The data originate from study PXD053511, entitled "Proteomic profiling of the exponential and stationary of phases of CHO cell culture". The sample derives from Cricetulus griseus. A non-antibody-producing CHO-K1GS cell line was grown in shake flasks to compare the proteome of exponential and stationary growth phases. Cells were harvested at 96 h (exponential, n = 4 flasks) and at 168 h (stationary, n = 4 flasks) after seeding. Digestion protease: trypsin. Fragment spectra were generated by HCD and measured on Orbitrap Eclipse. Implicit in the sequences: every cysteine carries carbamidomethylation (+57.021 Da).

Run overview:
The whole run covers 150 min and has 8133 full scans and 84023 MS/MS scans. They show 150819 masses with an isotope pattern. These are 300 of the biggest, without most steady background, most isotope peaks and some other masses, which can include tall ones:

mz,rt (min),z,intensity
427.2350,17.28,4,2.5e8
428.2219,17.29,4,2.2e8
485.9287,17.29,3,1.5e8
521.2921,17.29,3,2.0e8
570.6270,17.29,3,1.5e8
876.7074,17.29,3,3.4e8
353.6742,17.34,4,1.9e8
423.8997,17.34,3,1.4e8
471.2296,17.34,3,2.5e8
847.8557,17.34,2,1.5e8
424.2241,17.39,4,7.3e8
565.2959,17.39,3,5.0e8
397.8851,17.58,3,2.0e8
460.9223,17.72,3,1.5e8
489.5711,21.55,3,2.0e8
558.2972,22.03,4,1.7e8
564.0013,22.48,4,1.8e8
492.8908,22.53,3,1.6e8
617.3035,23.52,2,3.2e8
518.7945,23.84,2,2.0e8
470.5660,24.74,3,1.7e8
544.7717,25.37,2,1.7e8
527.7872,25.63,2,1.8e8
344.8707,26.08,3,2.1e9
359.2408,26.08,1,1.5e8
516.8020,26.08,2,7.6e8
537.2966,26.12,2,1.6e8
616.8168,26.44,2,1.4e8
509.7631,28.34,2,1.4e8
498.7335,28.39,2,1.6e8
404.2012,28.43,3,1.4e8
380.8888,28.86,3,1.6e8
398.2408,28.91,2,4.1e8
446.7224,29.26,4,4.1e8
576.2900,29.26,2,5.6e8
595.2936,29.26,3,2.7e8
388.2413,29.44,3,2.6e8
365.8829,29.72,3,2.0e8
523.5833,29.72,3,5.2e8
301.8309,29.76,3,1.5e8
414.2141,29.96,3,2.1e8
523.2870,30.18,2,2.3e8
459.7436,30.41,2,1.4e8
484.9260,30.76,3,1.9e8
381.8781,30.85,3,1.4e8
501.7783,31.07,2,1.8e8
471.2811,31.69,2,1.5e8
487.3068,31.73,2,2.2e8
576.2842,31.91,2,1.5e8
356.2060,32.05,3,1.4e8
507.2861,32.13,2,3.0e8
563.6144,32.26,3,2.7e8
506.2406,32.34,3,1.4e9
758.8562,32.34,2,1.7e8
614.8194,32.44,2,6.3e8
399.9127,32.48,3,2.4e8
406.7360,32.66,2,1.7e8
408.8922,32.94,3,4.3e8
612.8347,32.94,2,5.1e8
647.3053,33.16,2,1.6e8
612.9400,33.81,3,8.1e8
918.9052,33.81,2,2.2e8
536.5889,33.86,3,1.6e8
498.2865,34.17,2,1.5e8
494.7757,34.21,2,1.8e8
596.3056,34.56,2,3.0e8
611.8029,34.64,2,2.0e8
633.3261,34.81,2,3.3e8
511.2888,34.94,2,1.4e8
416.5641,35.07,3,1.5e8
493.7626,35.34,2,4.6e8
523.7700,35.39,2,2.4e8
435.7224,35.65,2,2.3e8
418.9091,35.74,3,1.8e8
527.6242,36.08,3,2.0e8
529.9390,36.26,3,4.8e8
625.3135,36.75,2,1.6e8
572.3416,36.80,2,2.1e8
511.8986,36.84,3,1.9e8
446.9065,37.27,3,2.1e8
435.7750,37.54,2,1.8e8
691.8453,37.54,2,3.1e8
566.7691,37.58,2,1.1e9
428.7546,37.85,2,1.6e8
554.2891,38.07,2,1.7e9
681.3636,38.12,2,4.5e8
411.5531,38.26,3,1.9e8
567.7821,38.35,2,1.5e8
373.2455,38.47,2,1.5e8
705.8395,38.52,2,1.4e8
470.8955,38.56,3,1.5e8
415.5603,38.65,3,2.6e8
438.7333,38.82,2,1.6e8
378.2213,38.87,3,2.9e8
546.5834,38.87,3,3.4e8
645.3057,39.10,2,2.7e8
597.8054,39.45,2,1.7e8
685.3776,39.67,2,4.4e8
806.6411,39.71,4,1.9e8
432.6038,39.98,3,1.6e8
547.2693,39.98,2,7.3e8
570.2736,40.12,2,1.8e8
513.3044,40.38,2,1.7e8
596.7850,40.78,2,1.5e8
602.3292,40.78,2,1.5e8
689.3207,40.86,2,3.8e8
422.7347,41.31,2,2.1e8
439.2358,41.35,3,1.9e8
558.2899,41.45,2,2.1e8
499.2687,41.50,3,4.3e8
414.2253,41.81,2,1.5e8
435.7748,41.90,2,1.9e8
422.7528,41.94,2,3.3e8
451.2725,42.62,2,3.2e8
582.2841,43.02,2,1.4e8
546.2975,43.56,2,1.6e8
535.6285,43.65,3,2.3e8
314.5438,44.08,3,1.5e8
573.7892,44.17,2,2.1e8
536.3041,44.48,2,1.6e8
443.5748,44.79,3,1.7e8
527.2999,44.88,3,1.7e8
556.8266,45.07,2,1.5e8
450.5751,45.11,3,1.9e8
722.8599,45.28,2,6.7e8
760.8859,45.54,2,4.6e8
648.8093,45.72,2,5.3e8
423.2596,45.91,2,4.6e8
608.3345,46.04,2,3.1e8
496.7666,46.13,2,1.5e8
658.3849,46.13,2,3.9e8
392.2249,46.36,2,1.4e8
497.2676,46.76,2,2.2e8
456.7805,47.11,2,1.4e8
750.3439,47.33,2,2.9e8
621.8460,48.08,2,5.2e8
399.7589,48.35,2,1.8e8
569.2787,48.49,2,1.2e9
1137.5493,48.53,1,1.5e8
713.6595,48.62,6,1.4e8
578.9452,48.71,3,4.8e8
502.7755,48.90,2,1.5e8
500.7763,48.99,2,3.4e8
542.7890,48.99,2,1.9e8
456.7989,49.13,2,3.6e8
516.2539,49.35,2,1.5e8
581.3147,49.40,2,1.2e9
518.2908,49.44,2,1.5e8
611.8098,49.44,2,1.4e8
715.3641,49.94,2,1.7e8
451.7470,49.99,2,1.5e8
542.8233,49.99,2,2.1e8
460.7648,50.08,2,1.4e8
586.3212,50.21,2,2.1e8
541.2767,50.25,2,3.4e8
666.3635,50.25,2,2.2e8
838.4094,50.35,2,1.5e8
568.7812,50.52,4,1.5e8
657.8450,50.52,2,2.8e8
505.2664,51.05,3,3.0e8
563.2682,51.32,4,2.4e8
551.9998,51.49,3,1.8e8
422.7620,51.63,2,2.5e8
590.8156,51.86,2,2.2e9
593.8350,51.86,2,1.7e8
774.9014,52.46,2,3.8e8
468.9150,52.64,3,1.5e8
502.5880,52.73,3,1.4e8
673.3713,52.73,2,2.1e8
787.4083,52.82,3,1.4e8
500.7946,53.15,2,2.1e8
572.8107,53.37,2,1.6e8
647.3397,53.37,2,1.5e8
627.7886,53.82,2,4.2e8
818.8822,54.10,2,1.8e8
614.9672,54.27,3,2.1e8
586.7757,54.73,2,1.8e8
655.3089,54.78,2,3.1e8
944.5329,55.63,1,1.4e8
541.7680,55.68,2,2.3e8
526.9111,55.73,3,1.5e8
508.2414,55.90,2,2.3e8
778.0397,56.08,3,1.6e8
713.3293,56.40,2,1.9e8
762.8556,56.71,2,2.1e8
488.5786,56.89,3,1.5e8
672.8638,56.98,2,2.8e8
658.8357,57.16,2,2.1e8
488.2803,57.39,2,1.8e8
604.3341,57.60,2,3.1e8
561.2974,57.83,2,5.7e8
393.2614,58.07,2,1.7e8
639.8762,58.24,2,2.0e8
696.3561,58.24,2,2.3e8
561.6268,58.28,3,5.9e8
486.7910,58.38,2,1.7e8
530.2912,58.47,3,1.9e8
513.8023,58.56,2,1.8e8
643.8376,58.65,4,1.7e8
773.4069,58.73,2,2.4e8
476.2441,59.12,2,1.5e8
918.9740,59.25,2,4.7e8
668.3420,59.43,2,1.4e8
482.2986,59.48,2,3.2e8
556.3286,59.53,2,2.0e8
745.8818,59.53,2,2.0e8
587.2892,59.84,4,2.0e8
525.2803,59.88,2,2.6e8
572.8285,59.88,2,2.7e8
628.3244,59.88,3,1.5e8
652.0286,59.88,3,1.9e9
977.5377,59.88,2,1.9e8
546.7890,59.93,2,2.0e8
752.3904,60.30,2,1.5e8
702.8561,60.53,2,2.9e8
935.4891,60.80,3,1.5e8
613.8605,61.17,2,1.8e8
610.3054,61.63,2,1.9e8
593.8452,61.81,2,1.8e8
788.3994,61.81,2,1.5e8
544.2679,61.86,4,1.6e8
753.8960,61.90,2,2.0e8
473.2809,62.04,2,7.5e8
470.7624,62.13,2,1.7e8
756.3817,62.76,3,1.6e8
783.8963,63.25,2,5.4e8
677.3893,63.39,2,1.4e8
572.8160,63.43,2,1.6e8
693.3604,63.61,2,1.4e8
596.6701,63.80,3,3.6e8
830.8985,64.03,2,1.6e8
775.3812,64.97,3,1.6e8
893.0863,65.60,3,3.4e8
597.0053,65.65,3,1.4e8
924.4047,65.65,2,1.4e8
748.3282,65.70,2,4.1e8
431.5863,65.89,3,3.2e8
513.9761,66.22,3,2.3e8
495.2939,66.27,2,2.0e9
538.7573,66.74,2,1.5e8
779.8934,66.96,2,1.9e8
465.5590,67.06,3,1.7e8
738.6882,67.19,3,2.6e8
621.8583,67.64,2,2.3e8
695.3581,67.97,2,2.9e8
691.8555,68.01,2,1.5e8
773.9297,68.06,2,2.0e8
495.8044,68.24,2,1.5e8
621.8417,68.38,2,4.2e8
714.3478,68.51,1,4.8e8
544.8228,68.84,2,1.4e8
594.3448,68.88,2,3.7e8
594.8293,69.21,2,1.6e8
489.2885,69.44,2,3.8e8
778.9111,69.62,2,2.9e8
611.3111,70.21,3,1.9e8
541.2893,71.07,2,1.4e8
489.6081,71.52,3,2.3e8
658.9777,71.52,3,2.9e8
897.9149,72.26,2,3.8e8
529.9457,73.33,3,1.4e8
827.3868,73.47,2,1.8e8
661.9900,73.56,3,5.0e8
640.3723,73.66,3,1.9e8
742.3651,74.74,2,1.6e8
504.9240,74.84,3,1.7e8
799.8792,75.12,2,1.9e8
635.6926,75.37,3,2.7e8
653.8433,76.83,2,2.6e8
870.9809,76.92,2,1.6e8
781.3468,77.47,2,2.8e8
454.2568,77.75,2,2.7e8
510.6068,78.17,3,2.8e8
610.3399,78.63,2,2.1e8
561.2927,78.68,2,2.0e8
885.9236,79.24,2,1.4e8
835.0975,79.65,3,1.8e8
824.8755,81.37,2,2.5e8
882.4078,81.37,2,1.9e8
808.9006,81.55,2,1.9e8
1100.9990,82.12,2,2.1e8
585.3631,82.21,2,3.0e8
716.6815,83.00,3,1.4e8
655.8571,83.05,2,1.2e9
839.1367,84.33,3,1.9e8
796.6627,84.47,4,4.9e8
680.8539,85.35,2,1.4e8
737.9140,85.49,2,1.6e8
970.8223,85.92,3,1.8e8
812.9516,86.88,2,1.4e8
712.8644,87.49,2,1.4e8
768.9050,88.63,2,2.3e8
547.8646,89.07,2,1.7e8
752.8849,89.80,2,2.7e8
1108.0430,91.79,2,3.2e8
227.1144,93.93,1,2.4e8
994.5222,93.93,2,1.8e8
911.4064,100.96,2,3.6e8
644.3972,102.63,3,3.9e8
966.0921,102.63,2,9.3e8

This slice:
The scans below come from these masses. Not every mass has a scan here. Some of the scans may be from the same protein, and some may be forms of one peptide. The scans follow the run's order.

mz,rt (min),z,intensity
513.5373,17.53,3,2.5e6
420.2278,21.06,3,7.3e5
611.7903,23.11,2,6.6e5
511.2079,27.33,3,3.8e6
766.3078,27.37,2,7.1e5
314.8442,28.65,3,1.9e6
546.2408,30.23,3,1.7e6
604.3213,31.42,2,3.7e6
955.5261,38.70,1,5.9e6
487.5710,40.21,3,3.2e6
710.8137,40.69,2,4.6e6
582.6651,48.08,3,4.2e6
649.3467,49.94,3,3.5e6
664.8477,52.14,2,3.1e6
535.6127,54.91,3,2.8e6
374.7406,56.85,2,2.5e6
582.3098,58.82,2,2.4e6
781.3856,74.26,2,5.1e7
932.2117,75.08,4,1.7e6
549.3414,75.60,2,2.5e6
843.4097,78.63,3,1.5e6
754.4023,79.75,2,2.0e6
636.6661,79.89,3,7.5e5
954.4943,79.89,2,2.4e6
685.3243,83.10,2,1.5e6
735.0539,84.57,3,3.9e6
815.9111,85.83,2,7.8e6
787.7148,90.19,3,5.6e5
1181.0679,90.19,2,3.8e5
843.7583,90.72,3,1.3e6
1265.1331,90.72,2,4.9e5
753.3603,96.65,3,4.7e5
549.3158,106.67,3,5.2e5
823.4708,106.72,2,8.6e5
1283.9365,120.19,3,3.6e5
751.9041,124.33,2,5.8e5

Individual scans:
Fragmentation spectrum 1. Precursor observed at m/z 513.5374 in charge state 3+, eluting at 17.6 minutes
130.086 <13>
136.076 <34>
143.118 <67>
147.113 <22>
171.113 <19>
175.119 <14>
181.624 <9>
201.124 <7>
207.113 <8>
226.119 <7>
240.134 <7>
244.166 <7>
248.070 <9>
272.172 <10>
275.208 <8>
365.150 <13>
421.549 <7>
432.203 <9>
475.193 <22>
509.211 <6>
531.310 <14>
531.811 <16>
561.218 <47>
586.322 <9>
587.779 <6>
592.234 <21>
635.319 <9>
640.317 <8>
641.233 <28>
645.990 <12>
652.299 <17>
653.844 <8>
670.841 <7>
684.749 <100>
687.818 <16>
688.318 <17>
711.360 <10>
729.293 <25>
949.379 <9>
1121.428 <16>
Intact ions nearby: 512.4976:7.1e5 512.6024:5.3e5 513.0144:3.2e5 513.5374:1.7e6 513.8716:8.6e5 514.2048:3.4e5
Peak annotations: 175.12 = y1 +R; 272.17 = y2 +P; 432.20 = y3 +C; 592.23 = y4 +C; 729.29 = y5 +H; 365.15 = y5²⁺; 949.38 = y7 +GY; 1121.43 = y9 +GD; 561.22 = y9²⁺; 641.23 = y10²⁺ +C; 684.75 = y11²⁺ +S; 171.11 = b2 +GI; 475.19 = b5 +SCG; 240.13 = b3-H2O; 143.12 = a2; 201.12 = IS internal; 248.07 = SC internal; 136.08 = imm Y
Assignment: GISCGDGYHCCPR (99%)

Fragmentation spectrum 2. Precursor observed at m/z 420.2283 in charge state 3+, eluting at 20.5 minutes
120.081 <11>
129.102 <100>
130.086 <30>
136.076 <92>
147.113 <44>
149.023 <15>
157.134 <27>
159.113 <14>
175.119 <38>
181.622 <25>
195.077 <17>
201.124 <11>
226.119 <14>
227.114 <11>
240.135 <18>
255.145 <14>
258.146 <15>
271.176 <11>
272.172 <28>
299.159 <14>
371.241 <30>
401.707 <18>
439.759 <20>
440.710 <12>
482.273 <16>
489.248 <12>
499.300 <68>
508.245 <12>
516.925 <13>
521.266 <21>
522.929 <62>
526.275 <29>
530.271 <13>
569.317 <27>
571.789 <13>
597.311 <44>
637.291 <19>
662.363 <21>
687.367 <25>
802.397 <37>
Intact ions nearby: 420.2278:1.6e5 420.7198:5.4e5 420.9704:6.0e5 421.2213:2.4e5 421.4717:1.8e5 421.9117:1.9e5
Peak annotations: 175.12 = y1 +R; 272.17 = y2 +P; 371.24 = y3 +V; 499.30 = y4 +Q; 662.36 = y5 +Y; 526.28 = b5; 597.31 = b6 +A; 299.16 = b6²⁺; 255.15 = y2-NH3; 482.27 = y4-NH3; 227.11 = b2-NH3; 569.32 = a6; 136.08 = imm Y
Assignment: SRPGQAYQVPR (99%)

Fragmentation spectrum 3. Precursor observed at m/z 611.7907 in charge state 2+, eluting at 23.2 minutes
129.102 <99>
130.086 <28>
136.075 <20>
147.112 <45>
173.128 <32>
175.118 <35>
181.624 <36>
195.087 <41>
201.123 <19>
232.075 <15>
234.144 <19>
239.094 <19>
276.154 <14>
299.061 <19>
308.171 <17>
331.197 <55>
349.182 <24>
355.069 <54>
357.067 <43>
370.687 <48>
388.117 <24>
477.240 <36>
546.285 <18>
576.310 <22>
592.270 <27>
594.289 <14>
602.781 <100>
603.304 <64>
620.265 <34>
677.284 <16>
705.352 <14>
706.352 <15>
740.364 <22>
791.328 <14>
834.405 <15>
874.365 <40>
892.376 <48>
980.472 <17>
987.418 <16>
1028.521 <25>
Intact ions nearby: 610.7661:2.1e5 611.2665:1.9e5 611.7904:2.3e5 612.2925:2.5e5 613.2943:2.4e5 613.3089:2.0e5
Peak annotations: 147.11 = y1 +K; 234.14 = y2 +S; 331.20 = y3 +P; 546.29 = y6 +GGT; 603.30 = y7 +G; 740.36 = y8 +H; 370.69 = y8²⁺; 620.27 = b5; 677.28 = b6 +G; 791.33 = b8 +GG; 892.38 = b9 +T; 129.10 = y1-H2O; 130.09 = y1-NH3; 874.37 = b9-H2O; 592.27 = a5; 602.78 = precursor-H2O²⁺; 195.09 = HG internal
Assignment: [-17.0265]-QLEEHGGGTPSK (99%)

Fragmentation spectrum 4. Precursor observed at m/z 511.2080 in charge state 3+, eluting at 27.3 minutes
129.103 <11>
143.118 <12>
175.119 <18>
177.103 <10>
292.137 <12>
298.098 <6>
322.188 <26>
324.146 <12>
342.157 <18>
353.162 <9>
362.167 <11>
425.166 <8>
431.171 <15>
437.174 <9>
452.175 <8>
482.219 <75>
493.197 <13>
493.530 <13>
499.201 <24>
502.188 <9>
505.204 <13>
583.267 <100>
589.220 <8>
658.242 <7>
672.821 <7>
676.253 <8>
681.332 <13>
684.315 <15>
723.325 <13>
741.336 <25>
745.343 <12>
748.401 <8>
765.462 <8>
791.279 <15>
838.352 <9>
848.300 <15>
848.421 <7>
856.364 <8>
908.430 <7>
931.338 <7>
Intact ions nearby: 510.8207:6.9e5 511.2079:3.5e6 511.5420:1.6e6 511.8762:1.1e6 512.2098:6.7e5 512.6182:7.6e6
Peak annotations: 175.12 = y1 +R; 322.19 = y2 +F; 482.22 = y3 +C; 583.27 = y4 +T; 292.14 = y4²⁺; 684.32 = y5 +T; 741.34 = y6 +G; 856.36 = y7 +D; 342.16 = b3 +GFH; 502.19 = b4 +C; 589.22 = b5 +S; 676.25 = b6 +S; 791.28 = b7 +D; 848.30 = b8 +G; 723.33 = y6-H2O; 362.17 = y6-H2O²⁺; 838.35 = y7-H2O; 324.15 = b3-H2O; 658.24 = b6-H2O; 931.34 = b9-H2O; 177.10 = a2; 505.20 = precursor-H2O³⁺; 298.10 = HC internal
Assignment: GFHCSSDGTTCFR (99%)

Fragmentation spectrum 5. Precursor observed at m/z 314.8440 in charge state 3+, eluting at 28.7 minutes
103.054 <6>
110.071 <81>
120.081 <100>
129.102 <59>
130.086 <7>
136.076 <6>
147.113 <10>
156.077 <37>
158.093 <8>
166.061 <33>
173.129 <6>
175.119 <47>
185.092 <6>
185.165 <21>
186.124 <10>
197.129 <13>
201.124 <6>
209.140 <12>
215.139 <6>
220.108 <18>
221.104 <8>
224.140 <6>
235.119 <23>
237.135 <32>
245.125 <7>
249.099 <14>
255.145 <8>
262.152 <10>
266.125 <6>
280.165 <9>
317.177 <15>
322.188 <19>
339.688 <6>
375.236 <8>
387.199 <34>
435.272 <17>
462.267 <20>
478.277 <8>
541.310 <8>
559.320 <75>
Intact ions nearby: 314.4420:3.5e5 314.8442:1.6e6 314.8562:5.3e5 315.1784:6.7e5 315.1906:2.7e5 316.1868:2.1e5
Peak annotations: 175.12 = y1 +R; 262.15 = y2 +S; 375.24 = y3 +L; 462.27 = y4 +S; 559.32 = y5 +P; 280.17 = y5²⁺; 158.09 = y1-NH3; 245.13 = y2-NH3; 541.31 = y5-H2O; 339.69 = y6-H2O²⁺; 173.13 = SL-CO internal; 185.09 = PS internal; 201.12 = SL internal; 209.14 = VH-CO internal; 235.12 = HP internal; 237.14 = VH internal; 110.07 = imm H; 120.08 = imm F
Assignment: FVHPSLSR (99%)

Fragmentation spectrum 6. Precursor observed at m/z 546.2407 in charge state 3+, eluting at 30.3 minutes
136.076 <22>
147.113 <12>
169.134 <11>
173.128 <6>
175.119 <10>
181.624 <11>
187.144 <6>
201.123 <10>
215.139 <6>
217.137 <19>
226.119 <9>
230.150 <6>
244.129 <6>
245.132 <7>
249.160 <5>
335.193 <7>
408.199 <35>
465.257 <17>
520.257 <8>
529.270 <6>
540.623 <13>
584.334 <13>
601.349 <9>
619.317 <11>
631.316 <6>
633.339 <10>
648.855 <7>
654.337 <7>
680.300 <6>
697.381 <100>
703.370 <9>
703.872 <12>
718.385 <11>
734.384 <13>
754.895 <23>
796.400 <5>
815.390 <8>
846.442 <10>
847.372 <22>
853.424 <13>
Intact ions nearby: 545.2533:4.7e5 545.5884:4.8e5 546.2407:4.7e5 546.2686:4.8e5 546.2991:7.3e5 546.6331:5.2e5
Peak annotations: 147.11 = y1 +K; 520.26 = y4 +CNV; 633.34 = y5 +I; 796.40 = y6 +Y; 853.42 = y7 +G; 136.08 = imm Y
Assignment: QHCCPTGYICNVK (90%)

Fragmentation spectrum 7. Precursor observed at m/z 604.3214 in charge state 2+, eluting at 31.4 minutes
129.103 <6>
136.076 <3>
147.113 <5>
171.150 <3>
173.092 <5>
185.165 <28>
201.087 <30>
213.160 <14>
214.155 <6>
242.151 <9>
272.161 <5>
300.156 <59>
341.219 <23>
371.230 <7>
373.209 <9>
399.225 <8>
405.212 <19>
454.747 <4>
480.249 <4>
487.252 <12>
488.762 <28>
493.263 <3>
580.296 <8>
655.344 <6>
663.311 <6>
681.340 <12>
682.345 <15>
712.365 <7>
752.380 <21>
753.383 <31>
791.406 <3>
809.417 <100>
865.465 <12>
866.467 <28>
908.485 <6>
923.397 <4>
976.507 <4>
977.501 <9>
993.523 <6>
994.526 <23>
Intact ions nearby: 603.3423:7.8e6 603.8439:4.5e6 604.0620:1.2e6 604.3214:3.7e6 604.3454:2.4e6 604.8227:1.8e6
Peak annotations: 147.11 = y1 +K; 487.25 = y4 +PQD; 655.34 = y6 +PA; 712.37 = y7 +G; 809.42 = y8 +P; 405.21 = y8²⁺; 908.49 = y9 +V; 454.75 = y9²⁺; 201.09 = b2 +AE; 300.16 = b3 +V; 399.23 = b4 +V; 129.10 = y1-H2O; 791.41 = y8-H2O; 173.09 = a2; 272.16 = a3; 371.23 = a4
Assignment: AEVVPGPAPQDK (99%)
Probable co-eluting peptide: VIQIATSSSTAK (2+), giving 213.16 = b2; 341.22 = b3; 493.26 = y5; 580.30 = y6; 681.34 = y7; 752.38 = y8; 865.47 = y9; 993.52 = y10

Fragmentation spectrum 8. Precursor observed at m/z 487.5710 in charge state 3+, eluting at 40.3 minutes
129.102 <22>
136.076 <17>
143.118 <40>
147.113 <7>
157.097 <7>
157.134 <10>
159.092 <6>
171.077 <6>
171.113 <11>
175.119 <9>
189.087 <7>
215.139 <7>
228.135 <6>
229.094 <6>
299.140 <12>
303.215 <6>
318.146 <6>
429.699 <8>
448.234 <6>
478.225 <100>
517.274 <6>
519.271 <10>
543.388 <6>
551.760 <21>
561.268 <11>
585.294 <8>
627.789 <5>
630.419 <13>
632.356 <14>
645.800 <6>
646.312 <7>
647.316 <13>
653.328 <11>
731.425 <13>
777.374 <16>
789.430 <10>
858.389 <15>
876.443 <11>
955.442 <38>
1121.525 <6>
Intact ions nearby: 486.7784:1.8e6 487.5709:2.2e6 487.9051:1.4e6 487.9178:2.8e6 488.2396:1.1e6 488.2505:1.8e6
Peak annotations: 175.12 = y1 +R; 448.23 = y3 +CL; 585.29 = y4 +H; 858.39 = y7 +GSE; 429.70 = y7²⁺; 955.44 = y8 +P; 478.23 = y8²⁺; 551.76 = y9²⁺ +F; 645.80 = y11²⁺ +ST; 171.11 = b2 +GL; 143.12 = a2; 171.08 = ST-H2O internal; 189.09 = ST internal
Assignment: GLSTFPGSEHCLR (99%)
Probable co-eluting peptide: GVAINMVTEEDKR (3+), giving 157.10 = b2; 228.14 = b3; 303.22 = y2; 777.37 = y6; 876.44 = y7; 1121.53 = y9

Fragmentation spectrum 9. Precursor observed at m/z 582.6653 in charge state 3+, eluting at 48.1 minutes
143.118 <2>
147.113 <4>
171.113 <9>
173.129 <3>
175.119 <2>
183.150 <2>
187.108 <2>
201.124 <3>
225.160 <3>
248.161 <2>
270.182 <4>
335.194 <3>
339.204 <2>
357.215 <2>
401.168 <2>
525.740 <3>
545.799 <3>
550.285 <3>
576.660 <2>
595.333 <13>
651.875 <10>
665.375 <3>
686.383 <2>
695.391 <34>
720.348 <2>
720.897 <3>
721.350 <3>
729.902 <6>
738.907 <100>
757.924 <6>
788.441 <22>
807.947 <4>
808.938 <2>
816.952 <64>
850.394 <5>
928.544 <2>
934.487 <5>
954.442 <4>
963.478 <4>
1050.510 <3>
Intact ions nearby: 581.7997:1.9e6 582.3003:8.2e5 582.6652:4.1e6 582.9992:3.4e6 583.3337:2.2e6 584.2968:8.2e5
Peak annotations: 147.11 = y1 +K; 248.16 = y2 +T; 335.19 = y3 +S; 550.29 = y5 +SQ; 934.49 = y9; 545.80 = y10²⁺ +R; 595.33 = y11²⁺ +V; 651.88 = y12²⁺ +I; 695.39 = y13²⁺ +S; 738.91 = y14²⁺ +S; 788.44 = y15²⁺ +V; 816.95 = y16²⁺ +G; 171.11 = b2 +LG; 270.18 = b3 +V; 357.22 = b4 +S; 686.38 = y13-H2O²⁺; 729.90 = y14-H2O²⁺; 807.95 = y16-H2O²⁺; 339.20 = b4-H2O; 143.12 = a2; 576.66 = precursor-H2O³⁺; 173.13 = SI-CO internal; 187.11 = VS internal; 201.12 = SI internal
Assignment: LGVSSIVRPSSISQSTK (99%)

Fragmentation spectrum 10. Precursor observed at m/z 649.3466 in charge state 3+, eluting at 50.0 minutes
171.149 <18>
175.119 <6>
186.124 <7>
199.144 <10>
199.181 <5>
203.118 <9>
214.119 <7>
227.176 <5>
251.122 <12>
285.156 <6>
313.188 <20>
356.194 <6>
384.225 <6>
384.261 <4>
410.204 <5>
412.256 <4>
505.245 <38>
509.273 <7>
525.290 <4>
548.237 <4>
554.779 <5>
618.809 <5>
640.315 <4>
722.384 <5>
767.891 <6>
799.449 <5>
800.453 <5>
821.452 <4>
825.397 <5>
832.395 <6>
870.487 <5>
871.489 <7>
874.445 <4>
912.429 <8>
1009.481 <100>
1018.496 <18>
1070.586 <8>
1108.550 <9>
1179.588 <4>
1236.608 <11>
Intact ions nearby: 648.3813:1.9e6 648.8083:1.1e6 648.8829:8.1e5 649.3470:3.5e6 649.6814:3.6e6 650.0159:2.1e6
Peak annotations: 175.12 = y1 +R; 525.29 = y4 +NVH; 640.32 = y5 +D; 825.40 = y7 +GQ; 912.43 = y8 +S; 1009.48 = y9 +P; 505.25 = y9²⁺; 1108.55 = y10 +V; 554.78 = y10²⁺; 1179.59 = y11 +A; 1236.61 = y12 +G; 618.81 = y12²⁺; 767.89 = y15²⁺ +ANL; 874.45 = y17²⁺ +NV; 199.14 = b2 +VV; 313.19 = b3 +N; 412.26 = b4 +V; 821.45 = b9-NH3; 171.15 = a2; 384.26 = a4; 186.12 = VN-CO internal; 214.12 = VN internal; 285.16 = NVA internal; 356.19 = ANLG internal; 384.23 = VNVA internal
Assignment: VVNVANLGAVPSGQDNVHR (99%)

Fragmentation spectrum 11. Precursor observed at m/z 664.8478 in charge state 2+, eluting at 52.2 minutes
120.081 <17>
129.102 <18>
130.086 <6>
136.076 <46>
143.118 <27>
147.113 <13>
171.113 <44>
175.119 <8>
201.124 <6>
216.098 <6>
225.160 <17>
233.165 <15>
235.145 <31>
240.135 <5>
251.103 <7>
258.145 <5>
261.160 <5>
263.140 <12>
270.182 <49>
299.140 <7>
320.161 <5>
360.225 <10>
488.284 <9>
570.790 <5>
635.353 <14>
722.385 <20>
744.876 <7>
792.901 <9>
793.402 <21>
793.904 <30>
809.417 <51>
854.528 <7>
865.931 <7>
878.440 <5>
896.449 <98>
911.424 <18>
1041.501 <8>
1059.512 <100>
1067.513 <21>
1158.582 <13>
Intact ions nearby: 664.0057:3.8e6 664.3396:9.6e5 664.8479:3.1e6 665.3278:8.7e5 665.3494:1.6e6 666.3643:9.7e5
Peak annotations: 147.11 = y1 +K; 360.23 = y3 +NV; 488.28 = y4 +Q; 635.35 = y5 +F; 722.39 = y6 +S; 809.42 = y7 +S; 896.45 = y8 +S; 1059.51 = y9 +Y; 1158.58 = y10 +V; 171.11 = b2 +GL; 270.18 = b3 +V; 129.10 = y1-H2O; 130.09 = y1-NH3; 878.44 = y8-H2O; 1041.50 = y9-H2O; 570.79 = y10-H2O²⁺; 143.12 = a2; 235.15 = VY-CO internal; 251.10 = YS internal; 263.14 = VY internal; 120.08 = imm F; 136.08 = imm Y
Assignment: GLVYSSSFQNVK (99%)

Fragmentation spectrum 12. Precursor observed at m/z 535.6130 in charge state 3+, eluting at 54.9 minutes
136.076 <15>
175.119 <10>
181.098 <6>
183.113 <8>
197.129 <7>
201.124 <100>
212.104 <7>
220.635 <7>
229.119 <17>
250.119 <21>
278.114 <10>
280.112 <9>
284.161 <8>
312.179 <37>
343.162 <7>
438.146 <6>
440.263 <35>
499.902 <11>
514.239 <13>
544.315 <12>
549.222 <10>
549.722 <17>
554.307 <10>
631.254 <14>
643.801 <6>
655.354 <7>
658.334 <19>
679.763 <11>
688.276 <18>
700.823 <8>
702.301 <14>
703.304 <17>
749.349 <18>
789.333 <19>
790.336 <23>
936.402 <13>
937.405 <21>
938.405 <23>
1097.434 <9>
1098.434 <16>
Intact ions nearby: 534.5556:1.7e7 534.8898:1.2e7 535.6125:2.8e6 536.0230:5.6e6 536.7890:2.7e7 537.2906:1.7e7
Peak annotations: 175.12 = y1 +R; 440.26 = y4 +PAP; 220.64 = y4²⁺; 554.31 = y5 +N; 655.35 = y6 +T; 658.33 = b12-H2O²⁺
Assignment: IPHWDTSLTNPAPR (90%)

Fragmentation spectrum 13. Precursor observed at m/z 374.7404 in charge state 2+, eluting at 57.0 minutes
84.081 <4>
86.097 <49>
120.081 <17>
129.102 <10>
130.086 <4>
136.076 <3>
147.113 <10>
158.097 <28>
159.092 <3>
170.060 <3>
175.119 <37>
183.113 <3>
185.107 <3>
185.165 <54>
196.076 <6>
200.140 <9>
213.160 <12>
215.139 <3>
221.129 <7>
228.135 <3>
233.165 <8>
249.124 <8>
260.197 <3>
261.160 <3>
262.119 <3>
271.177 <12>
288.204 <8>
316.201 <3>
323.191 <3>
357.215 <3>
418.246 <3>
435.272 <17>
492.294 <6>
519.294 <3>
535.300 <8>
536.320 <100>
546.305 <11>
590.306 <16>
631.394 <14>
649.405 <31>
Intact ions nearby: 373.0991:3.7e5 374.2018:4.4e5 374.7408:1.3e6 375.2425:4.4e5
Peak annotations: 147.11 = y1 +K; 536.32 = y5; 649.41 = y6 +L; 213.16 = b2 +VL; 129.10 = y1-H2O; 130.09 = y1-NH3; 519.29 = y5-NH3; 185.17 = a2; 84.08 = imm K-NH3; 86.10 = imm L/I; 120.08 = imm F
Assignment: VLGKGFK (75%); something else (25%)

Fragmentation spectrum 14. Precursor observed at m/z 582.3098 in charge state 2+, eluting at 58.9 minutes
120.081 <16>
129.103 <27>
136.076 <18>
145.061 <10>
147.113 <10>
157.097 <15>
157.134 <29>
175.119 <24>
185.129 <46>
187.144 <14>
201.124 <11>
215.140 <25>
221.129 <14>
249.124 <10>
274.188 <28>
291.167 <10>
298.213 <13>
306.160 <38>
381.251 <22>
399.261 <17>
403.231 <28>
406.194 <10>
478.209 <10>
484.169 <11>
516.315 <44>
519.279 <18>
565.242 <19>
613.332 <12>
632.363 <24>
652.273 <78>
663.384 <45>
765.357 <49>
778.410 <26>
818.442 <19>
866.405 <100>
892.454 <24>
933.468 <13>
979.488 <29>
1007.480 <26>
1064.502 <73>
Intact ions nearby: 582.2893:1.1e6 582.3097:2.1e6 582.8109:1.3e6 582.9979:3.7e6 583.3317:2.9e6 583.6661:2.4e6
Peak annotations: 175.12 = y1 +R; 306.16 = y2 +M; 478.21 = y4 +GD; 565.24 = y5 +S; 652.27 = y6 +S; 765.36 = y7 +L; 866.41 = y8 +T; 979.49 = y9 +I; 185.13 = b2 +AL; 298.21 = b3 +I; 399.26 = b4 +T; 381.25 = b4-H2O; 157.13 = a2; 145.06 = SG internal; 187.14 = IT-CO internal; 201.12 = LS internal; 215.14 = IT internal
Assignment: ALITLSSGDMR (99%)
Probable co-eluting peptide: VGDNDFLEVR (2+), giving 157.10 = b2; 274.19 = y2; 403.23 = y3; 516.32 = y4; 663.38 = y5; 778.41 = y6; 892.45 = y7; 1007.48 = y8; 1064.50 = y9

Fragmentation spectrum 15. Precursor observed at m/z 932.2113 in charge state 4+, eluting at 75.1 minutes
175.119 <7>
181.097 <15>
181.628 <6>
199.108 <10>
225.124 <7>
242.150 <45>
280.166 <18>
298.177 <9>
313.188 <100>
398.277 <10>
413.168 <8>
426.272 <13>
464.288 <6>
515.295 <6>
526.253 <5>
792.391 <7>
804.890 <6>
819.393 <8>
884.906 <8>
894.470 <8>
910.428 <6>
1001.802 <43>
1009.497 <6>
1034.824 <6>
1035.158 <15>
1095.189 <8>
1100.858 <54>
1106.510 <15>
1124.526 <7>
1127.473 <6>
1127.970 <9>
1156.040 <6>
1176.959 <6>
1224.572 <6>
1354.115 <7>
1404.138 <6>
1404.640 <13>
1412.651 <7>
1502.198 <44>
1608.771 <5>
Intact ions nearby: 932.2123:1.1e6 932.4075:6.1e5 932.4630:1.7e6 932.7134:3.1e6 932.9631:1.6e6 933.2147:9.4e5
Peak annotations: 175.12 = y1 +R; 894.47 = y8; 1009.50 = y9 +D; 1124.53 = y10 +D; 1412.65 = y12 +CK; 1608.77 = y14 +PV; 804.89 = y14²⁺; 884.91 = y15²⁺ +C; 1106.51 = y20²⁺; 1156.04 = y21²⁺ +V; 1224.57 = y22²⁺ +H; 1404.14 = y25²⁺ +TEE; 1502.20 = y27²⁺ +PV; 1001.80 = y27³⁺; 1034.82 = y28³⁺ +V; 1100.86 = y30³⁺ +PT; 242.15 = b2 +IQ; 313.19 = b3 +A; 426.27 = b4 +L; 225.12 = b2-NH3; 398.28 = a4; 181.10 = PT-H2O internal; 199.11 = PT internal; 280.17 = PTV-H2O internal; 298.18 = PTV internal; 1035.16 = y28³⁺ iso1; 1404.64 = y25²⁺ iso1
Assignment: IQALPTVPVTEEHVGSGLECPVCKDDYALGESVR (90%)

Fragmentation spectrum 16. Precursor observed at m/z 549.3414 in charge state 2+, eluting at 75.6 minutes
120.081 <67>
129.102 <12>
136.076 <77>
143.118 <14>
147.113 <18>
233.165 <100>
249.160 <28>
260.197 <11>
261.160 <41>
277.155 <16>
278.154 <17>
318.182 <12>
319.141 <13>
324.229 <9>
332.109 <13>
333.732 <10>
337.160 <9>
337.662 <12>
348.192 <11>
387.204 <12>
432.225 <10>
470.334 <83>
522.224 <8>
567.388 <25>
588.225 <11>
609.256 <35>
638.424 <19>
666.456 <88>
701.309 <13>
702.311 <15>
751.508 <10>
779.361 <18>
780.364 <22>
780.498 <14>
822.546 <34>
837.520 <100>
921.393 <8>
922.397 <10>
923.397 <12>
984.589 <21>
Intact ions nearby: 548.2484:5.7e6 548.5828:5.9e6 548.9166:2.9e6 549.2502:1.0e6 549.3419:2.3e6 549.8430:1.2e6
Peak annotations: 147.11 = y1 +K; 260.20 = y2 +L; 470.33 = y4 +PI; 666.46 = y6 +PV; 333.73 = y6²⁺; 780.50 = y7 +N; 837.52 = y8 +G; 984.59 = y9 +F; 261.16 = b2 +LF; 318.18 = b3 +G; 432.23 = b4 +N; 129.10 = y1-H2O; 233.17 = a2; 319.14 = FGN internal; 324.23 = PIL internal; 120.08 = imm F
Assignment: LFGNPVPILK (99%)
Probable co-eluting peptide: GMDHFLYGLSDEMK (3+), giving 278.15 = y2; 522.22 = y4; 588.23 = b5; 609.26 = y5; 701.31 = b6; 779.36 = y7; 921.39 = b8

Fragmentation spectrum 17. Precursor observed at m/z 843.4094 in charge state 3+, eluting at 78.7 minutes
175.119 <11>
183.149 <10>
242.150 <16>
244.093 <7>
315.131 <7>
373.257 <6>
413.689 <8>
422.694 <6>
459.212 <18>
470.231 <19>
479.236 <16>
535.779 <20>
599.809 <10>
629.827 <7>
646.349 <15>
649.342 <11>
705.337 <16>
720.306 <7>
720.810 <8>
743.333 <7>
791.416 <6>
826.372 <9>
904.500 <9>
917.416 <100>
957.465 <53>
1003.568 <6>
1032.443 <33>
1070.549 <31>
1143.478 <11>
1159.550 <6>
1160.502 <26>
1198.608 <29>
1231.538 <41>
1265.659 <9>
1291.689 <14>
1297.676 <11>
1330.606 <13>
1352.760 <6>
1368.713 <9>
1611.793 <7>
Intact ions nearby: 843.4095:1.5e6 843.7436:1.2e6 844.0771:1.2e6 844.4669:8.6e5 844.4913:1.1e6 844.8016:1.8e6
Peak annotations: 175.12 = y1 +R; 373.26 = y3 +VV; 705.34 = y6 +CGD; 917.42 = y8 +PD; 459.21 = y8²⁺; 1032.44 = y9 +D; 1160.50 = y10 +Q; 1231.54 = y11 +A; 1330.61 = y12 +V; 743.33 = b6; 422.69 = b7²⁺ +T; 957.47 = b8 +L; 479.24 = b8²⁺; 1070.55 = b9 +L; 535.78 = b9²⁺; 1198.61 = b10 +Q; 599.81 = b10²⁺; 1297.68 = b11 +V; 649.34 = b11²⁺; 1368.71 = b12 +A; 1611.79 = b14 +QD; 1143.48 = y10-NH3; 826.37 = b7-H2O; 413.69 = b7-H2O²⁺; 470.23 = b8-H2O²⁺; 242.15 = LQ internal; 244.09 = QD internal; 315.13 = AQD internal
Assignment: NRDVEETLLQVAQDPDCGDVVR (99%)

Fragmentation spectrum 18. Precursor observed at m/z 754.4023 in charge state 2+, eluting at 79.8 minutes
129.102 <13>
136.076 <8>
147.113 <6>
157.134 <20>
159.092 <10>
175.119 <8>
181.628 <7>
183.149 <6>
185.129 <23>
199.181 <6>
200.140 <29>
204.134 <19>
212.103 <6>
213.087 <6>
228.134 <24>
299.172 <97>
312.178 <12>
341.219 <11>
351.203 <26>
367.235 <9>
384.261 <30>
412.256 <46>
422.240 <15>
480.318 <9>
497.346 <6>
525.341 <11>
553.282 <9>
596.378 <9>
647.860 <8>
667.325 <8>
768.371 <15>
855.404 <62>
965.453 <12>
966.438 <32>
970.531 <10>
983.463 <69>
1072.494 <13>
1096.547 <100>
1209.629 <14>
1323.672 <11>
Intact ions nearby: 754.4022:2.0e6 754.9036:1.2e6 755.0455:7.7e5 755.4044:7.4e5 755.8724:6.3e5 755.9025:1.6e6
Peak annotations: 147.11 = y1 +K; 204.13 = y2 +G; 351.20 = y3 +F; 422.24 = y4 +A; 553.28 = y5 +M; 667.33 = y6 +N; 768.37 = y7 +T; 855.40 = y8 +S; 983.46 = y9 +Q; 1096.55 = y10 +L; 1209.63 = y11 +I; 1323.67 = y12 +N; 185.13 = b2 +AL; 299.17 = b3 +N; 412.26 = b4 +I; 525.34 = b5 +L; 129.10 = y1-H2O; 965.45 = y9-H2O; 966.44 = y9-NH3; 157.13 = a2; 384.26 = a4; 497.35 = a5; 200.14 = LN-CO internal; 228.13 = LN internal; 341.22 = LNI internal
Assignment: ALNILQSTNMAFGK (99%)

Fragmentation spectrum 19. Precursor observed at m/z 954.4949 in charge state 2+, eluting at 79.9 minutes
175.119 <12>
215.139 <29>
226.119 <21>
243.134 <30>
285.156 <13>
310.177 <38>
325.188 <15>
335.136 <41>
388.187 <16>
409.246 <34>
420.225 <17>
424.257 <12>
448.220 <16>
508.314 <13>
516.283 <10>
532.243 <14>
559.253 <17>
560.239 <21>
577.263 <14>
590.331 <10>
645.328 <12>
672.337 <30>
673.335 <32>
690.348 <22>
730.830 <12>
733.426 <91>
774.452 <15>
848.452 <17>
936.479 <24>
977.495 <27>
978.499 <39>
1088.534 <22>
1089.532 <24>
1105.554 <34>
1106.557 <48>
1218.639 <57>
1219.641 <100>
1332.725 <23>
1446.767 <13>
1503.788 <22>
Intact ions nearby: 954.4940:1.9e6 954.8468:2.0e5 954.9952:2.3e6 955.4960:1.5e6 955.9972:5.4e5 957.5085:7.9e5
Peak annotations: 310.18 = y2 +YK; 409.25 = y3 +V; 508.31 = y4 +V; 733.43 = y6 +PQ; 848.45 = y7 +D; 977.50 = y8 +E; 1105.55 = y9 +Q; 1218.64 = y10 +L; 243.13 = b2 +EL; 577.26 = b5 +YGN; 690.35 = b6 +I; 1088.53 = y9-NH3; 388.19 = b3-H2O; 559.25 = b5-H2O; 560.24 = b5-NH3; 672.34 = b6-H2O; 215.14 = a2; 226.12 = PQ internal; 285.16 = GNI internal; 325.19 = PQV internal; 335.14 = YGN internal; 424.26 = PQVV internal; 448.22 = LYGN internal; 1089.53 = y9-NH3 iso1
Assignment: ELYGNILQEDPQVVYK (99%)

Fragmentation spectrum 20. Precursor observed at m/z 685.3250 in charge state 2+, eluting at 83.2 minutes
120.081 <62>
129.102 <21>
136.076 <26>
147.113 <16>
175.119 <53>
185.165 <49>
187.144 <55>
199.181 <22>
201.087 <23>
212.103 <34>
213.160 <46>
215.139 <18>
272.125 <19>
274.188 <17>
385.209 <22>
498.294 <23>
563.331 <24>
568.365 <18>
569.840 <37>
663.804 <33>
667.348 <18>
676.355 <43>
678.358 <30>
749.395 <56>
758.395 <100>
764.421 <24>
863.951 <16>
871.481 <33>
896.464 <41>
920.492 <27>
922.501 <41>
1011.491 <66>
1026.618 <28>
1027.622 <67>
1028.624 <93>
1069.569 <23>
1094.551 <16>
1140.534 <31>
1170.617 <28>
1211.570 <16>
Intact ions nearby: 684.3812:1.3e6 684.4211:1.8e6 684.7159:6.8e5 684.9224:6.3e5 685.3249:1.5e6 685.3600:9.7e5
Peak annotations: 147.11 = y1 +K; 896.46 = y7; 1011.49 = y8 +D; 201.09 = b2 +EA; 272.13 = b3 +A; 129.10 = y1-H2O; 136.08 = imm Y
Assignment: EAASDM[+15.9949]SPYVRK (90%)

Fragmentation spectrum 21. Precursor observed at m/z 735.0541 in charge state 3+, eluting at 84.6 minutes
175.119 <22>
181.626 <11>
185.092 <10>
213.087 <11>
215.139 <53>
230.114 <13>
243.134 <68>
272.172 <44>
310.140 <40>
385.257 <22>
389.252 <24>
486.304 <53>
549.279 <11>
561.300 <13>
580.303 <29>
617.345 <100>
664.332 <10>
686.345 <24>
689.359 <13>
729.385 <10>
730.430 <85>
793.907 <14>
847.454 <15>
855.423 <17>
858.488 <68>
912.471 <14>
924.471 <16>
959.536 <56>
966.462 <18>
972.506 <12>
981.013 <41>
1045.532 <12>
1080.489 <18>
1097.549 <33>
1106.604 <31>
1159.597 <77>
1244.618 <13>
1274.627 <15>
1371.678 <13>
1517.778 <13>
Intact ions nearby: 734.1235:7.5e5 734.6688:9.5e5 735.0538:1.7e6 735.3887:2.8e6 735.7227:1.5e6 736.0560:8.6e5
Peak annotations: 175.12 = y1 +R; 272.17 = y2 +P; 385.26 = y3 +L; 486.30 = y4 +T; 617.35 = y5 +M; 730.43 = y6 +L; 858.49 = y7 +Q; 959.54 = y8 +T; 1106.60 = y9 +F; 1517.78 = y13; 924.47 = y16²⁺ +DKS; 981.01 = y17²⁺ +I; 1045.53 = y18²⁺ +E; 243.13 = b2 +LE; 912.47 = b8; 1097.55 = b10 +GQ; 549.28 = b10²⁺; 1244.62 = b11 +F; 793.91 = b14²⁺ +TQL; 972.51 = y17-NH3²⁺; 664.33 = b12-H2O²⁺; 215.14 = a2; 729.39 = precursor-NH3³⁺; 185.09 = SP internal; 230.11 = TQ internal
Assignment: LEIDKSPEGQFTQLMTLPR (99%)

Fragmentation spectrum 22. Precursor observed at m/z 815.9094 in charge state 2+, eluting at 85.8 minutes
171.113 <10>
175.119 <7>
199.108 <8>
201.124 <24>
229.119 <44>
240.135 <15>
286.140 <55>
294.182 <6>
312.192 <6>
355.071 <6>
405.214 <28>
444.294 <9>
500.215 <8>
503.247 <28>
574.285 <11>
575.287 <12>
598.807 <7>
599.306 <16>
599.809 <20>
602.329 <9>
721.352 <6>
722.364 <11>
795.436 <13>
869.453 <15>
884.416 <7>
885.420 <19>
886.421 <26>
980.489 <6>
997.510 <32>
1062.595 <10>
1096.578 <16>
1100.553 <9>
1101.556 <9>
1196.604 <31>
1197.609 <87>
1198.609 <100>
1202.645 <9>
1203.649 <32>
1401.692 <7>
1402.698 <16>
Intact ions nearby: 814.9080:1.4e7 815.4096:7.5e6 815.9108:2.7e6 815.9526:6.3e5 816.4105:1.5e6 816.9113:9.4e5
Peak annotations: no assignments
Assignment: unassigned

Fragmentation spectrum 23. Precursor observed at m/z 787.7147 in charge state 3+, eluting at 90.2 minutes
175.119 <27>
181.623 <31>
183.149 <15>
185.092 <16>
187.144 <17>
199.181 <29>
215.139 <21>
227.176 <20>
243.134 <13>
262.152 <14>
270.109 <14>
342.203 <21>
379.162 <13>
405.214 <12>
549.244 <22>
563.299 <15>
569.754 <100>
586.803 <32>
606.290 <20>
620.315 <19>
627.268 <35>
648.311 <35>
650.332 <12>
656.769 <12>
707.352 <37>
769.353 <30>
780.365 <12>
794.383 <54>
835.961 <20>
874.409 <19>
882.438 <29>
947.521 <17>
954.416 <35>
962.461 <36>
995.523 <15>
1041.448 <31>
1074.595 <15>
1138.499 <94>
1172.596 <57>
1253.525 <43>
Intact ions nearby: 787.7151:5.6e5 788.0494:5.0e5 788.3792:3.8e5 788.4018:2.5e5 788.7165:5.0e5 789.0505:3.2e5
Peak annotations: 175.12 = y1 +R; 262.15 = y2 +S; 563.30 = y5 +GML; 650.33 = y6 +S; 707.35 = y7 +G; 794.38 = y8 +S; 954.42 = y9 +C; 1041.45 = y10 +S; 1138.50 = y11 +P; 569.75 = y11²⁺; 1253.53 = y12 +D; 627.27 = y12²⁺; 379.16 = b3 +YSQ; 606.29 = b5 +VQ; 769.35 = b6 +Y; 882.44 = b7 +I; 995.52 = b8 +L; 185.09 = PS internal; 199.18 = IL-CO internal; 227.18 = IL internal; 342.20 = LLD internal; 405.21 = QYI internal
Assignment: YSQVQYILLDPSCSGSGMLSR (99%)

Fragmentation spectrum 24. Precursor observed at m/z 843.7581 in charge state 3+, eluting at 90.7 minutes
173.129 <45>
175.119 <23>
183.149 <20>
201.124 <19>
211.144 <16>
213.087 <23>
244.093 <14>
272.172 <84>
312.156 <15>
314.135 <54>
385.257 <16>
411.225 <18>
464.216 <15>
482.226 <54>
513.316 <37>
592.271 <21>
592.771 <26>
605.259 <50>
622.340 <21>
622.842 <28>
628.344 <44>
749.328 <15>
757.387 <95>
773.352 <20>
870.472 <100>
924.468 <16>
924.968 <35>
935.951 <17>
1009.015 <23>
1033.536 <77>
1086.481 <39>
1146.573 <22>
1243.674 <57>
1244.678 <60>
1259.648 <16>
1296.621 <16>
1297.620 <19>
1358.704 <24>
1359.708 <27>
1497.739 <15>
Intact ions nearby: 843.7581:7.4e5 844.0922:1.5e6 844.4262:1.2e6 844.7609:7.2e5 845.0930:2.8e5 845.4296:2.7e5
Peak annotations: 175.12 = y1 +R; 272.17 = y2 +P; 385.26 = y3 +I; 513.32 = y4 +Q; 628.34 = y5 +D; 757.39 = y6 +E; 870.47 = y7 +L; 1033.54 = y8 +Y; 1243.67 = y10 +PL; 622.34 = y10²⁺; 1358.70 = y11 +D; 924.47 = y15²⁺; 201.12 = b2 +SI; 173.13 = a2; 183.15 = IP-CO internal; 211.14 = IP internal; 213.09 = PD internal; 244.09 = QD internal; 314.14 = PDT internal; 482.23 = PDTPA internal; 605.26 = PTYQD internal; 622.84 = y10²⁺ iso1; 1244.68 = y10 iso1; 1359.71 = y11 iso1
Assignment: SIPDTPAPTYQDPLYLEDQIPR (99%)

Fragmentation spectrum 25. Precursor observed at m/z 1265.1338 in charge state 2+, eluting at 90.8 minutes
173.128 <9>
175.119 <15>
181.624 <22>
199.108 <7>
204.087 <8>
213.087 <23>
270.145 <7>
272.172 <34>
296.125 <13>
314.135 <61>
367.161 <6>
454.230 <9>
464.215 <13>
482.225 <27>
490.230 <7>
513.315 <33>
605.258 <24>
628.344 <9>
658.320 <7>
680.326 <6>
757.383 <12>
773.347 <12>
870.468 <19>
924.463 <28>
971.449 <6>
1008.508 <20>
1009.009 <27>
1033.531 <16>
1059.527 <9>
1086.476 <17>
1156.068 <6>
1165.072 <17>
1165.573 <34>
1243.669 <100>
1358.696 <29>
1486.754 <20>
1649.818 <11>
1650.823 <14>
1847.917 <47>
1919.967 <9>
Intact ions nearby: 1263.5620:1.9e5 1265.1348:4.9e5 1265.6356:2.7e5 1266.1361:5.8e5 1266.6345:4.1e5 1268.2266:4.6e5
The same neutral mass as scan 24, in a different charge state and at about the same time. Shared peaks include that scan's y4, y5, y6, y7, y8, y10, y11 and y15²⁺.
Peak annotations: 175.12 = y1 +R; 272.17 = y2 +P; 513.32 = y4 +QI; 628.34 = y5 +D; 757.38 = y6 +E; 870.47 = y7 +L; 1033.53 = y8 +Y; 1243.67 = y10 +PL; 1358.70 = y11 +D; 1486.75 = y12 +Q; 1649.82 = y13 +Y; 1847.92 = y15 +PT; 924.46 = y15²⁺; 1008.51 = y17²⁺ +PA; 1165.07 = y20²⁺ +PDT; 1156.07 = y20-H2O²⁺; 173.13 = a2; 199.11 = TP internal; 213.09 = PD internal; 270.15 = TPA internal; 296.13 = PDT-H2O internal; 314.14 = PDT internal; 454.23 = QDPL internal; 482.23 = PDTPA internal; 490.23 = PTYQ internal; 605.26 = PTYQD internal; 658.32 = PAPTYQ internal; 1009.01 = y17²⁺ iso1; 1165.57 = y20²⁺ iso1; 1650.82 = y13 iso1
Assignment: SIPDTPAPTYQDPLYLEDQIPR (99%)

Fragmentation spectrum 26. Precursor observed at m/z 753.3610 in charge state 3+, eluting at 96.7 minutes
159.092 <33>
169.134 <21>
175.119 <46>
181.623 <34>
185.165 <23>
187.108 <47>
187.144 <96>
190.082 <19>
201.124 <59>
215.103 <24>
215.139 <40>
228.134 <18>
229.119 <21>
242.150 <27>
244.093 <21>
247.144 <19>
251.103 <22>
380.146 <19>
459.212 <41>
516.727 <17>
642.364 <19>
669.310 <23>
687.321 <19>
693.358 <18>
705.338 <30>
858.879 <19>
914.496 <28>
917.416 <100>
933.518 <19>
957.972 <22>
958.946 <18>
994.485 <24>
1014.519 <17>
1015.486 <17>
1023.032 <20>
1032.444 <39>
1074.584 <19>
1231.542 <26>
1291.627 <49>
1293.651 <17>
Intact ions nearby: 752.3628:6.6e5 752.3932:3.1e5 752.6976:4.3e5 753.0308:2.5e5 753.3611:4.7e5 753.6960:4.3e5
Relative to scan 17, this peptide measures about 270.15 Da lighter. Recurring here: scan 17's y1, y6, y8, y8²⁺, y9 and y11. Shifted by that mass: that scan's b8 to 687.32 (b6 here).
Peak annotations: 175.12 = y1 +R; 705.34 = y6; 917.42 = y8 +PD; 459.21 = y8²⁺; 1032.44 = y9 +D; 516.73 = y9²⁺; 1231.54 = y11 +AQ; 957.97 = y17²⁺; 215.10 = b2 +DV; 687.32 = b6; 669.31 = b6-H2O; 187.11 = a2
Assignment: DVEETLLQVAQDPDCGDVVR (90%)

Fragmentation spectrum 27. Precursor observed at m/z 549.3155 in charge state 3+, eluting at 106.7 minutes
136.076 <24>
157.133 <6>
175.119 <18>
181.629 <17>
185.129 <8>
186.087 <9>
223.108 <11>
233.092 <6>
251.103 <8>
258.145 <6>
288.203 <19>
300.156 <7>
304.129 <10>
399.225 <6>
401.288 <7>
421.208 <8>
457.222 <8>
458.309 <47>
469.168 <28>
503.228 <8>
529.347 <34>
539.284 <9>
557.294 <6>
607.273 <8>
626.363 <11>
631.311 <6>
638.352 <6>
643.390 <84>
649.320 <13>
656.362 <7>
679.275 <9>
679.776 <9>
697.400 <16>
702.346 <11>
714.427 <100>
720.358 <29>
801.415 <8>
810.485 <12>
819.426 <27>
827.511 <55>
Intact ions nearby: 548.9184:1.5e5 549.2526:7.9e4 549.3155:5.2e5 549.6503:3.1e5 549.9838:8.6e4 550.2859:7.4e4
Peak annotations: 175.12 = y1 +R; 288.20 = y2 +L; 401.29 = y3 +L; 458.31 = y4 +G; 529.35 = y5 +A; 643.39 = y6 +N; 714.43 = y7 +A; 827.51 = y8 +I; 251.10 = b2 +YS; 421.21 = b4 +AV; 649.32 = b6 +LD; 720.36 = b7 +A; 819.43 = b8 +V; 626.36 = y6-NH3; 697.40 = y7-NH3; 810.49 = y8-NH3; 233.09 = b2-H2O; 304.13 = b3-H2O; 631.31 = b6-H2O; 702.35 = b7-H2O; 801.42 = b8-H2O; 223.11 = a2; 157.13 = IA-CO internal; 185.13 = IA internal; 186.09 = AN internal; 258.15 = SAV internal; 300.16 = LDA internal; 399.23 = AVLD internal; 136.08 = imm Y
Assignment: YSAVLDAVIANAGLLR (99%)

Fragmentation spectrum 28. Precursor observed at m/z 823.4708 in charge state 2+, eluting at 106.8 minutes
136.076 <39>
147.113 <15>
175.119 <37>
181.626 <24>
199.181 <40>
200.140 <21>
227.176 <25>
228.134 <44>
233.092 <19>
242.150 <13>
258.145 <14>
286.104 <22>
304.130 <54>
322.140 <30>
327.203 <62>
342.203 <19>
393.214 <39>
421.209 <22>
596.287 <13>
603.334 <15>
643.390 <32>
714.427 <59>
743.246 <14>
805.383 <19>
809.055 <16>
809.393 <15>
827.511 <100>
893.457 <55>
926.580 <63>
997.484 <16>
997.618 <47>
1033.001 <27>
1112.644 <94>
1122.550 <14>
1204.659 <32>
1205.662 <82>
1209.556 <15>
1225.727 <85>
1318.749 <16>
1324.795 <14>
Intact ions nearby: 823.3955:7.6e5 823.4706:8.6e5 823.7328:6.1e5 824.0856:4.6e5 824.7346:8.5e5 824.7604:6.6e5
Same neutral mass as scan 27, in a different charge state and at about the same time. Recurring here: that scan's b4, y1, y6, y7 and y8.
Peak annotations: 175.12 = y1 +R; 643.39 = y6; 714.43 = y7 +A; 827.51 = y8 +I; 926.58 = y9 +V; 997.62 = y10 +A; 1112.64 = y11 +D; 1225.73 = y12 +L; 1324.80 = y13 +V; 322.14 = b3 +YSA; 421.21 = b4 +V; 233.09 = b2-H2O; 304.13 = b3-H2O; 393.21 = a4; 199.18 = LL-CO internal; 227.18 = LL internal; 242.15 = AGL internal; 258.15 = SAV internal; 136.08 = imm Y
Assignment: YSAVLDAVIANAGLLR (99%)

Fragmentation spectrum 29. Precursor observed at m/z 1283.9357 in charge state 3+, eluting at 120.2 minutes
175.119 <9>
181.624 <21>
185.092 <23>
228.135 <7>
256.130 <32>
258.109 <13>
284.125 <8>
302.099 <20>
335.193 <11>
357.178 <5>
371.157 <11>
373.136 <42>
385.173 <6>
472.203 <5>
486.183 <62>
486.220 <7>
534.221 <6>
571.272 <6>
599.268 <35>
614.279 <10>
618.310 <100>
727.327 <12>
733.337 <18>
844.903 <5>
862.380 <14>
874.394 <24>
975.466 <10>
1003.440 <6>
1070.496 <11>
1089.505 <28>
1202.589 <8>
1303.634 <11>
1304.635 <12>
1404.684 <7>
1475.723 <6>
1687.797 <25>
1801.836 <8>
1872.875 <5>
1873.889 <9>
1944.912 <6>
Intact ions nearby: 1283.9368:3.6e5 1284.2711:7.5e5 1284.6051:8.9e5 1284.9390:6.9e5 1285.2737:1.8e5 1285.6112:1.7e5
Peak annotations: 335.19 = y3 +TSK; 618.31 = y6 +PGE; 733.34 = y7 +D; 862.38 = y8 +E; 975.47 = y9 +I; 1089.51 = y10 +N; 1202.59 = y11 +I; 1303.63 = y12 +T; 1404.68 = y13 +T; 1475.72 = y14 +A; 1687.80 = y16 +PD; 1801.84 = y17 +N; 1872.88 = y18 +A; 185.09 = b2 +[+42.0106]-AA; 256.13 = b3 +A; 371.16 = b4 +D; 486.18 = b5 +D; 599.27 = b6 +L; 727.33 = b7 +Q; 874.39 = b8 +F; 1003.44 = b9 +E; 228.14 = a3; 571.27 = a6; 258.11 = AAD internal; 284.13 = PDA internal; 302.10 = ADD internal; 357.18 = DLQ internal; 373.14 = AADD internal; 385.17 = PDAT internal; 472.20 = DDLQ internal; 486.22 = PDATT internal; 534.22 = QFEE internal; 1304.64 = y12 iso1; 1873.89 = y18 iso1
Assignment: [+42.0106]-AAADDLQFEEFGDGATLLAANPDATTINIEDPGETSK (99%)

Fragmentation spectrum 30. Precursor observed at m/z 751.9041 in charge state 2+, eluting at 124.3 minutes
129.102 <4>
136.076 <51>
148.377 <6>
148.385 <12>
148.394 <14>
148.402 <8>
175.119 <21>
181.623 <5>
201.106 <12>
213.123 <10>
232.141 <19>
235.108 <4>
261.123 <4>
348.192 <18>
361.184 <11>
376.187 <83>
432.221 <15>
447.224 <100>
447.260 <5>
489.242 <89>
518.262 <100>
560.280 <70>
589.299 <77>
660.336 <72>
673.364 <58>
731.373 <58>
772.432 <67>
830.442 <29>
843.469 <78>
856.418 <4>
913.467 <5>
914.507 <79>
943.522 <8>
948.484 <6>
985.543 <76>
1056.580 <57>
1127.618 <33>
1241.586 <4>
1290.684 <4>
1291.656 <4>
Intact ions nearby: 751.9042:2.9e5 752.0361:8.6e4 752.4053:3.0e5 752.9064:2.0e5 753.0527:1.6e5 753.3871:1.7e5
Peak annotations: 175.12 = y1 +R; 232.14 = y2 +G; 361.18 = y3 +E; 432.22 = y4 +A; 489.24 = y5 +G; 560.28 = y6 +A; 673.36 = y7 +L; 772.43 = y8 +V; 843.47 = y9 +A; 914.51 = y10 +A; 985.54 = y11 +A; 1056.58 = y12 +A; 1127.62 = y13 +A; 1290.68 = y14 +Y; 213.12 = b2 +[+42.0106]-GL; 376.19 = b3 +Y; 447.22 = b4 +A; 518.26 = b5 +A; 589.30 = b6 +A; 660.34 = b7 +A; 731.37 = b8 +A; 830.44 = b9 +V; 943.52 = b10 +L; 348.19 = a3; 235.11 = YA internal; 136.08 = imm Y
Assignment: [+42.0106]-GLYAAAAAVLAGAEGR (99%)

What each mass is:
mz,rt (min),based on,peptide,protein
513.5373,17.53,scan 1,GISCGDGYHCCPR,Grn
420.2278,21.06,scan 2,SRPGQAYQVPR,Nsun5
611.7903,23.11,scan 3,[-17.0265]-QLEEHGGGTPSK,Nsun5
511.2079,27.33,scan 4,GFHCSSDGTTCFR,Grn
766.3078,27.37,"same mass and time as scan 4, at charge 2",GFHCSSDGTTCFR,Grn
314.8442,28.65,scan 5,FVHPSLSR,Reep4
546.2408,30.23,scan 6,QHCCPTGYICNVK,Grn
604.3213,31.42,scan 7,AEVVPGPAPQDK,Nsun5
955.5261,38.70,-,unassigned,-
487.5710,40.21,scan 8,GLSTFPGSEHCLR,Nsun5
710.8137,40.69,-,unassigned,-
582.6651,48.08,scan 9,LGVSSIVRPSSISQSTK,Tamm41
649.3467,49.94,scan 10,VVNVANLGAVPSGQDNVHR,Ap3b1
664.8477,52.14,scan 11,GLVYSSSFQNVK,Nsun5
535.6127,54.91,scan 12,IPHWDTSLTNPAPR,Grn
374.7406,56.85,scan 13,VLGKGFK (uncertain),"Activator 1 subunit 5 (G3GU57), if the peptide is right"
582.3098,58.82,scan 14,ALITLSSGDMR,Activator 1 subunit 5 (G3GU57)
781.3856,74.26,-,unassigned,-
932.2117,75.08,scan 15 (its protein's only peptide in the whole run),IQALPTVPVTEEHVGSGLECPVCKDDYALGESVR,E3 ubiquitin-protein ligase RNF115 (A0A061I256) (rests on one peptide)
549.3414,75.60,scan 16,LFGNPVPILK,Grn
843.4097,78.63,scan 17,NRDVEETLLQVAQDPDCGDVVR,Tamm41
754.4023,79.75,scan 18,ALNILQSTNMAFGK,Activator 1 subunit 5 (G3GU57)
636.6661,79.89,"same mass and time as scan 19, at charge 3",ELYGNILQEDPQVVYK,Tamm41
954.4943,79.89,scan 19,ELYGNILQEDPQVVYK,Tamm41
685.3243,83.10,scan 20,EAASDM[+15.9949]SPYVRK,a variant or close relative of Ap3b1
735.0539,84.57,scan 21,LEIDKSPEGQFTQLMTLPR,Tamm41
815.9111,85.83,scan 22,unassigned,-
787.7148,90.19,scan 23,YSQVQYILLDPSCSGSGMLSR,Nsun5
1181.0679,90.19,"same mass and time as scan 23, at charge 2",YSQVQYILLDPSCSGSGMLSR,Nsun5
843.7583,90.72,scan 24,SIPDTPAPTYQDPLYLEDQIPR,Reep4
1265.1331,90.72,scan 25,SIPDTPAPTYQDPLYLEDQIPR,Reep4
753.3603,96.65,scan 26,DVEETLLQVAQDPDCGDVVR,Tamm41
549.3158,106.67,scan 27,YSAVLDAVIANAGLLR,Nsun5
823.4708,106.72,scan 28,YSAVLDAVIANAGLLR,Nsun5
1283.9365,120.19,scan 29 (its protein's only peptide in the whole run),[+42.0106]-AAADDLQFEEFGDGATLLAANPDATTINIEDPGETSK,Yipf1 (rests on one peptide)
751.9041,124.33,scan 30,[+42.0106]-GLYAAAAAVLAGAEGR,Nsun5

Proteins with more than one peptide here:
- Scans 1, 4, 6, 12 and 16: 5 peptides of Progranulin (Grn, A0A8C2QF35). These scans cover residues 102-127, 285-294, 493-505 and 589-602 of its 605 residues.
- Scans 2, 3, 7, 8, 11, 23, 27, 28 and 30: 8 peptides of 28S rRNA (cytosine-C(5))-methyltransferase (Nsun5, A0A8C2LKC7). These scans cover residues 2-17, 23-34, 46-61, 126-136, 296-328, 394-406 and 425-436 of its 465 residues.
- Scans 5, 24 and 25: 2 peptides of Receptor expression-enhancing protein (Reep4, G3GUX6). These scans cover residues 91-98 and 158-179 of its 257 residues.
- Scans 9, 17, 19, 21 and 26: 5 peptides of Phosphatidate cytidylyltransferase, mitochondrial (Tamm41, G3HVG5). These scans cover residues 214-229, 235-253 and 269-307 of its 337 residues.
- Scans 10 and 20: 2 peptides of AP-3 complex subunit beta (Ap3b1, G3H316) or of its close relatives.
- Scans 14 and 18: 2 peptides of Activator 1 subunit 5 (I79_001208, G3GU57). These scans cover residues 271-281 and 283-296 of its 407 residues. Scan 13 may belong here too.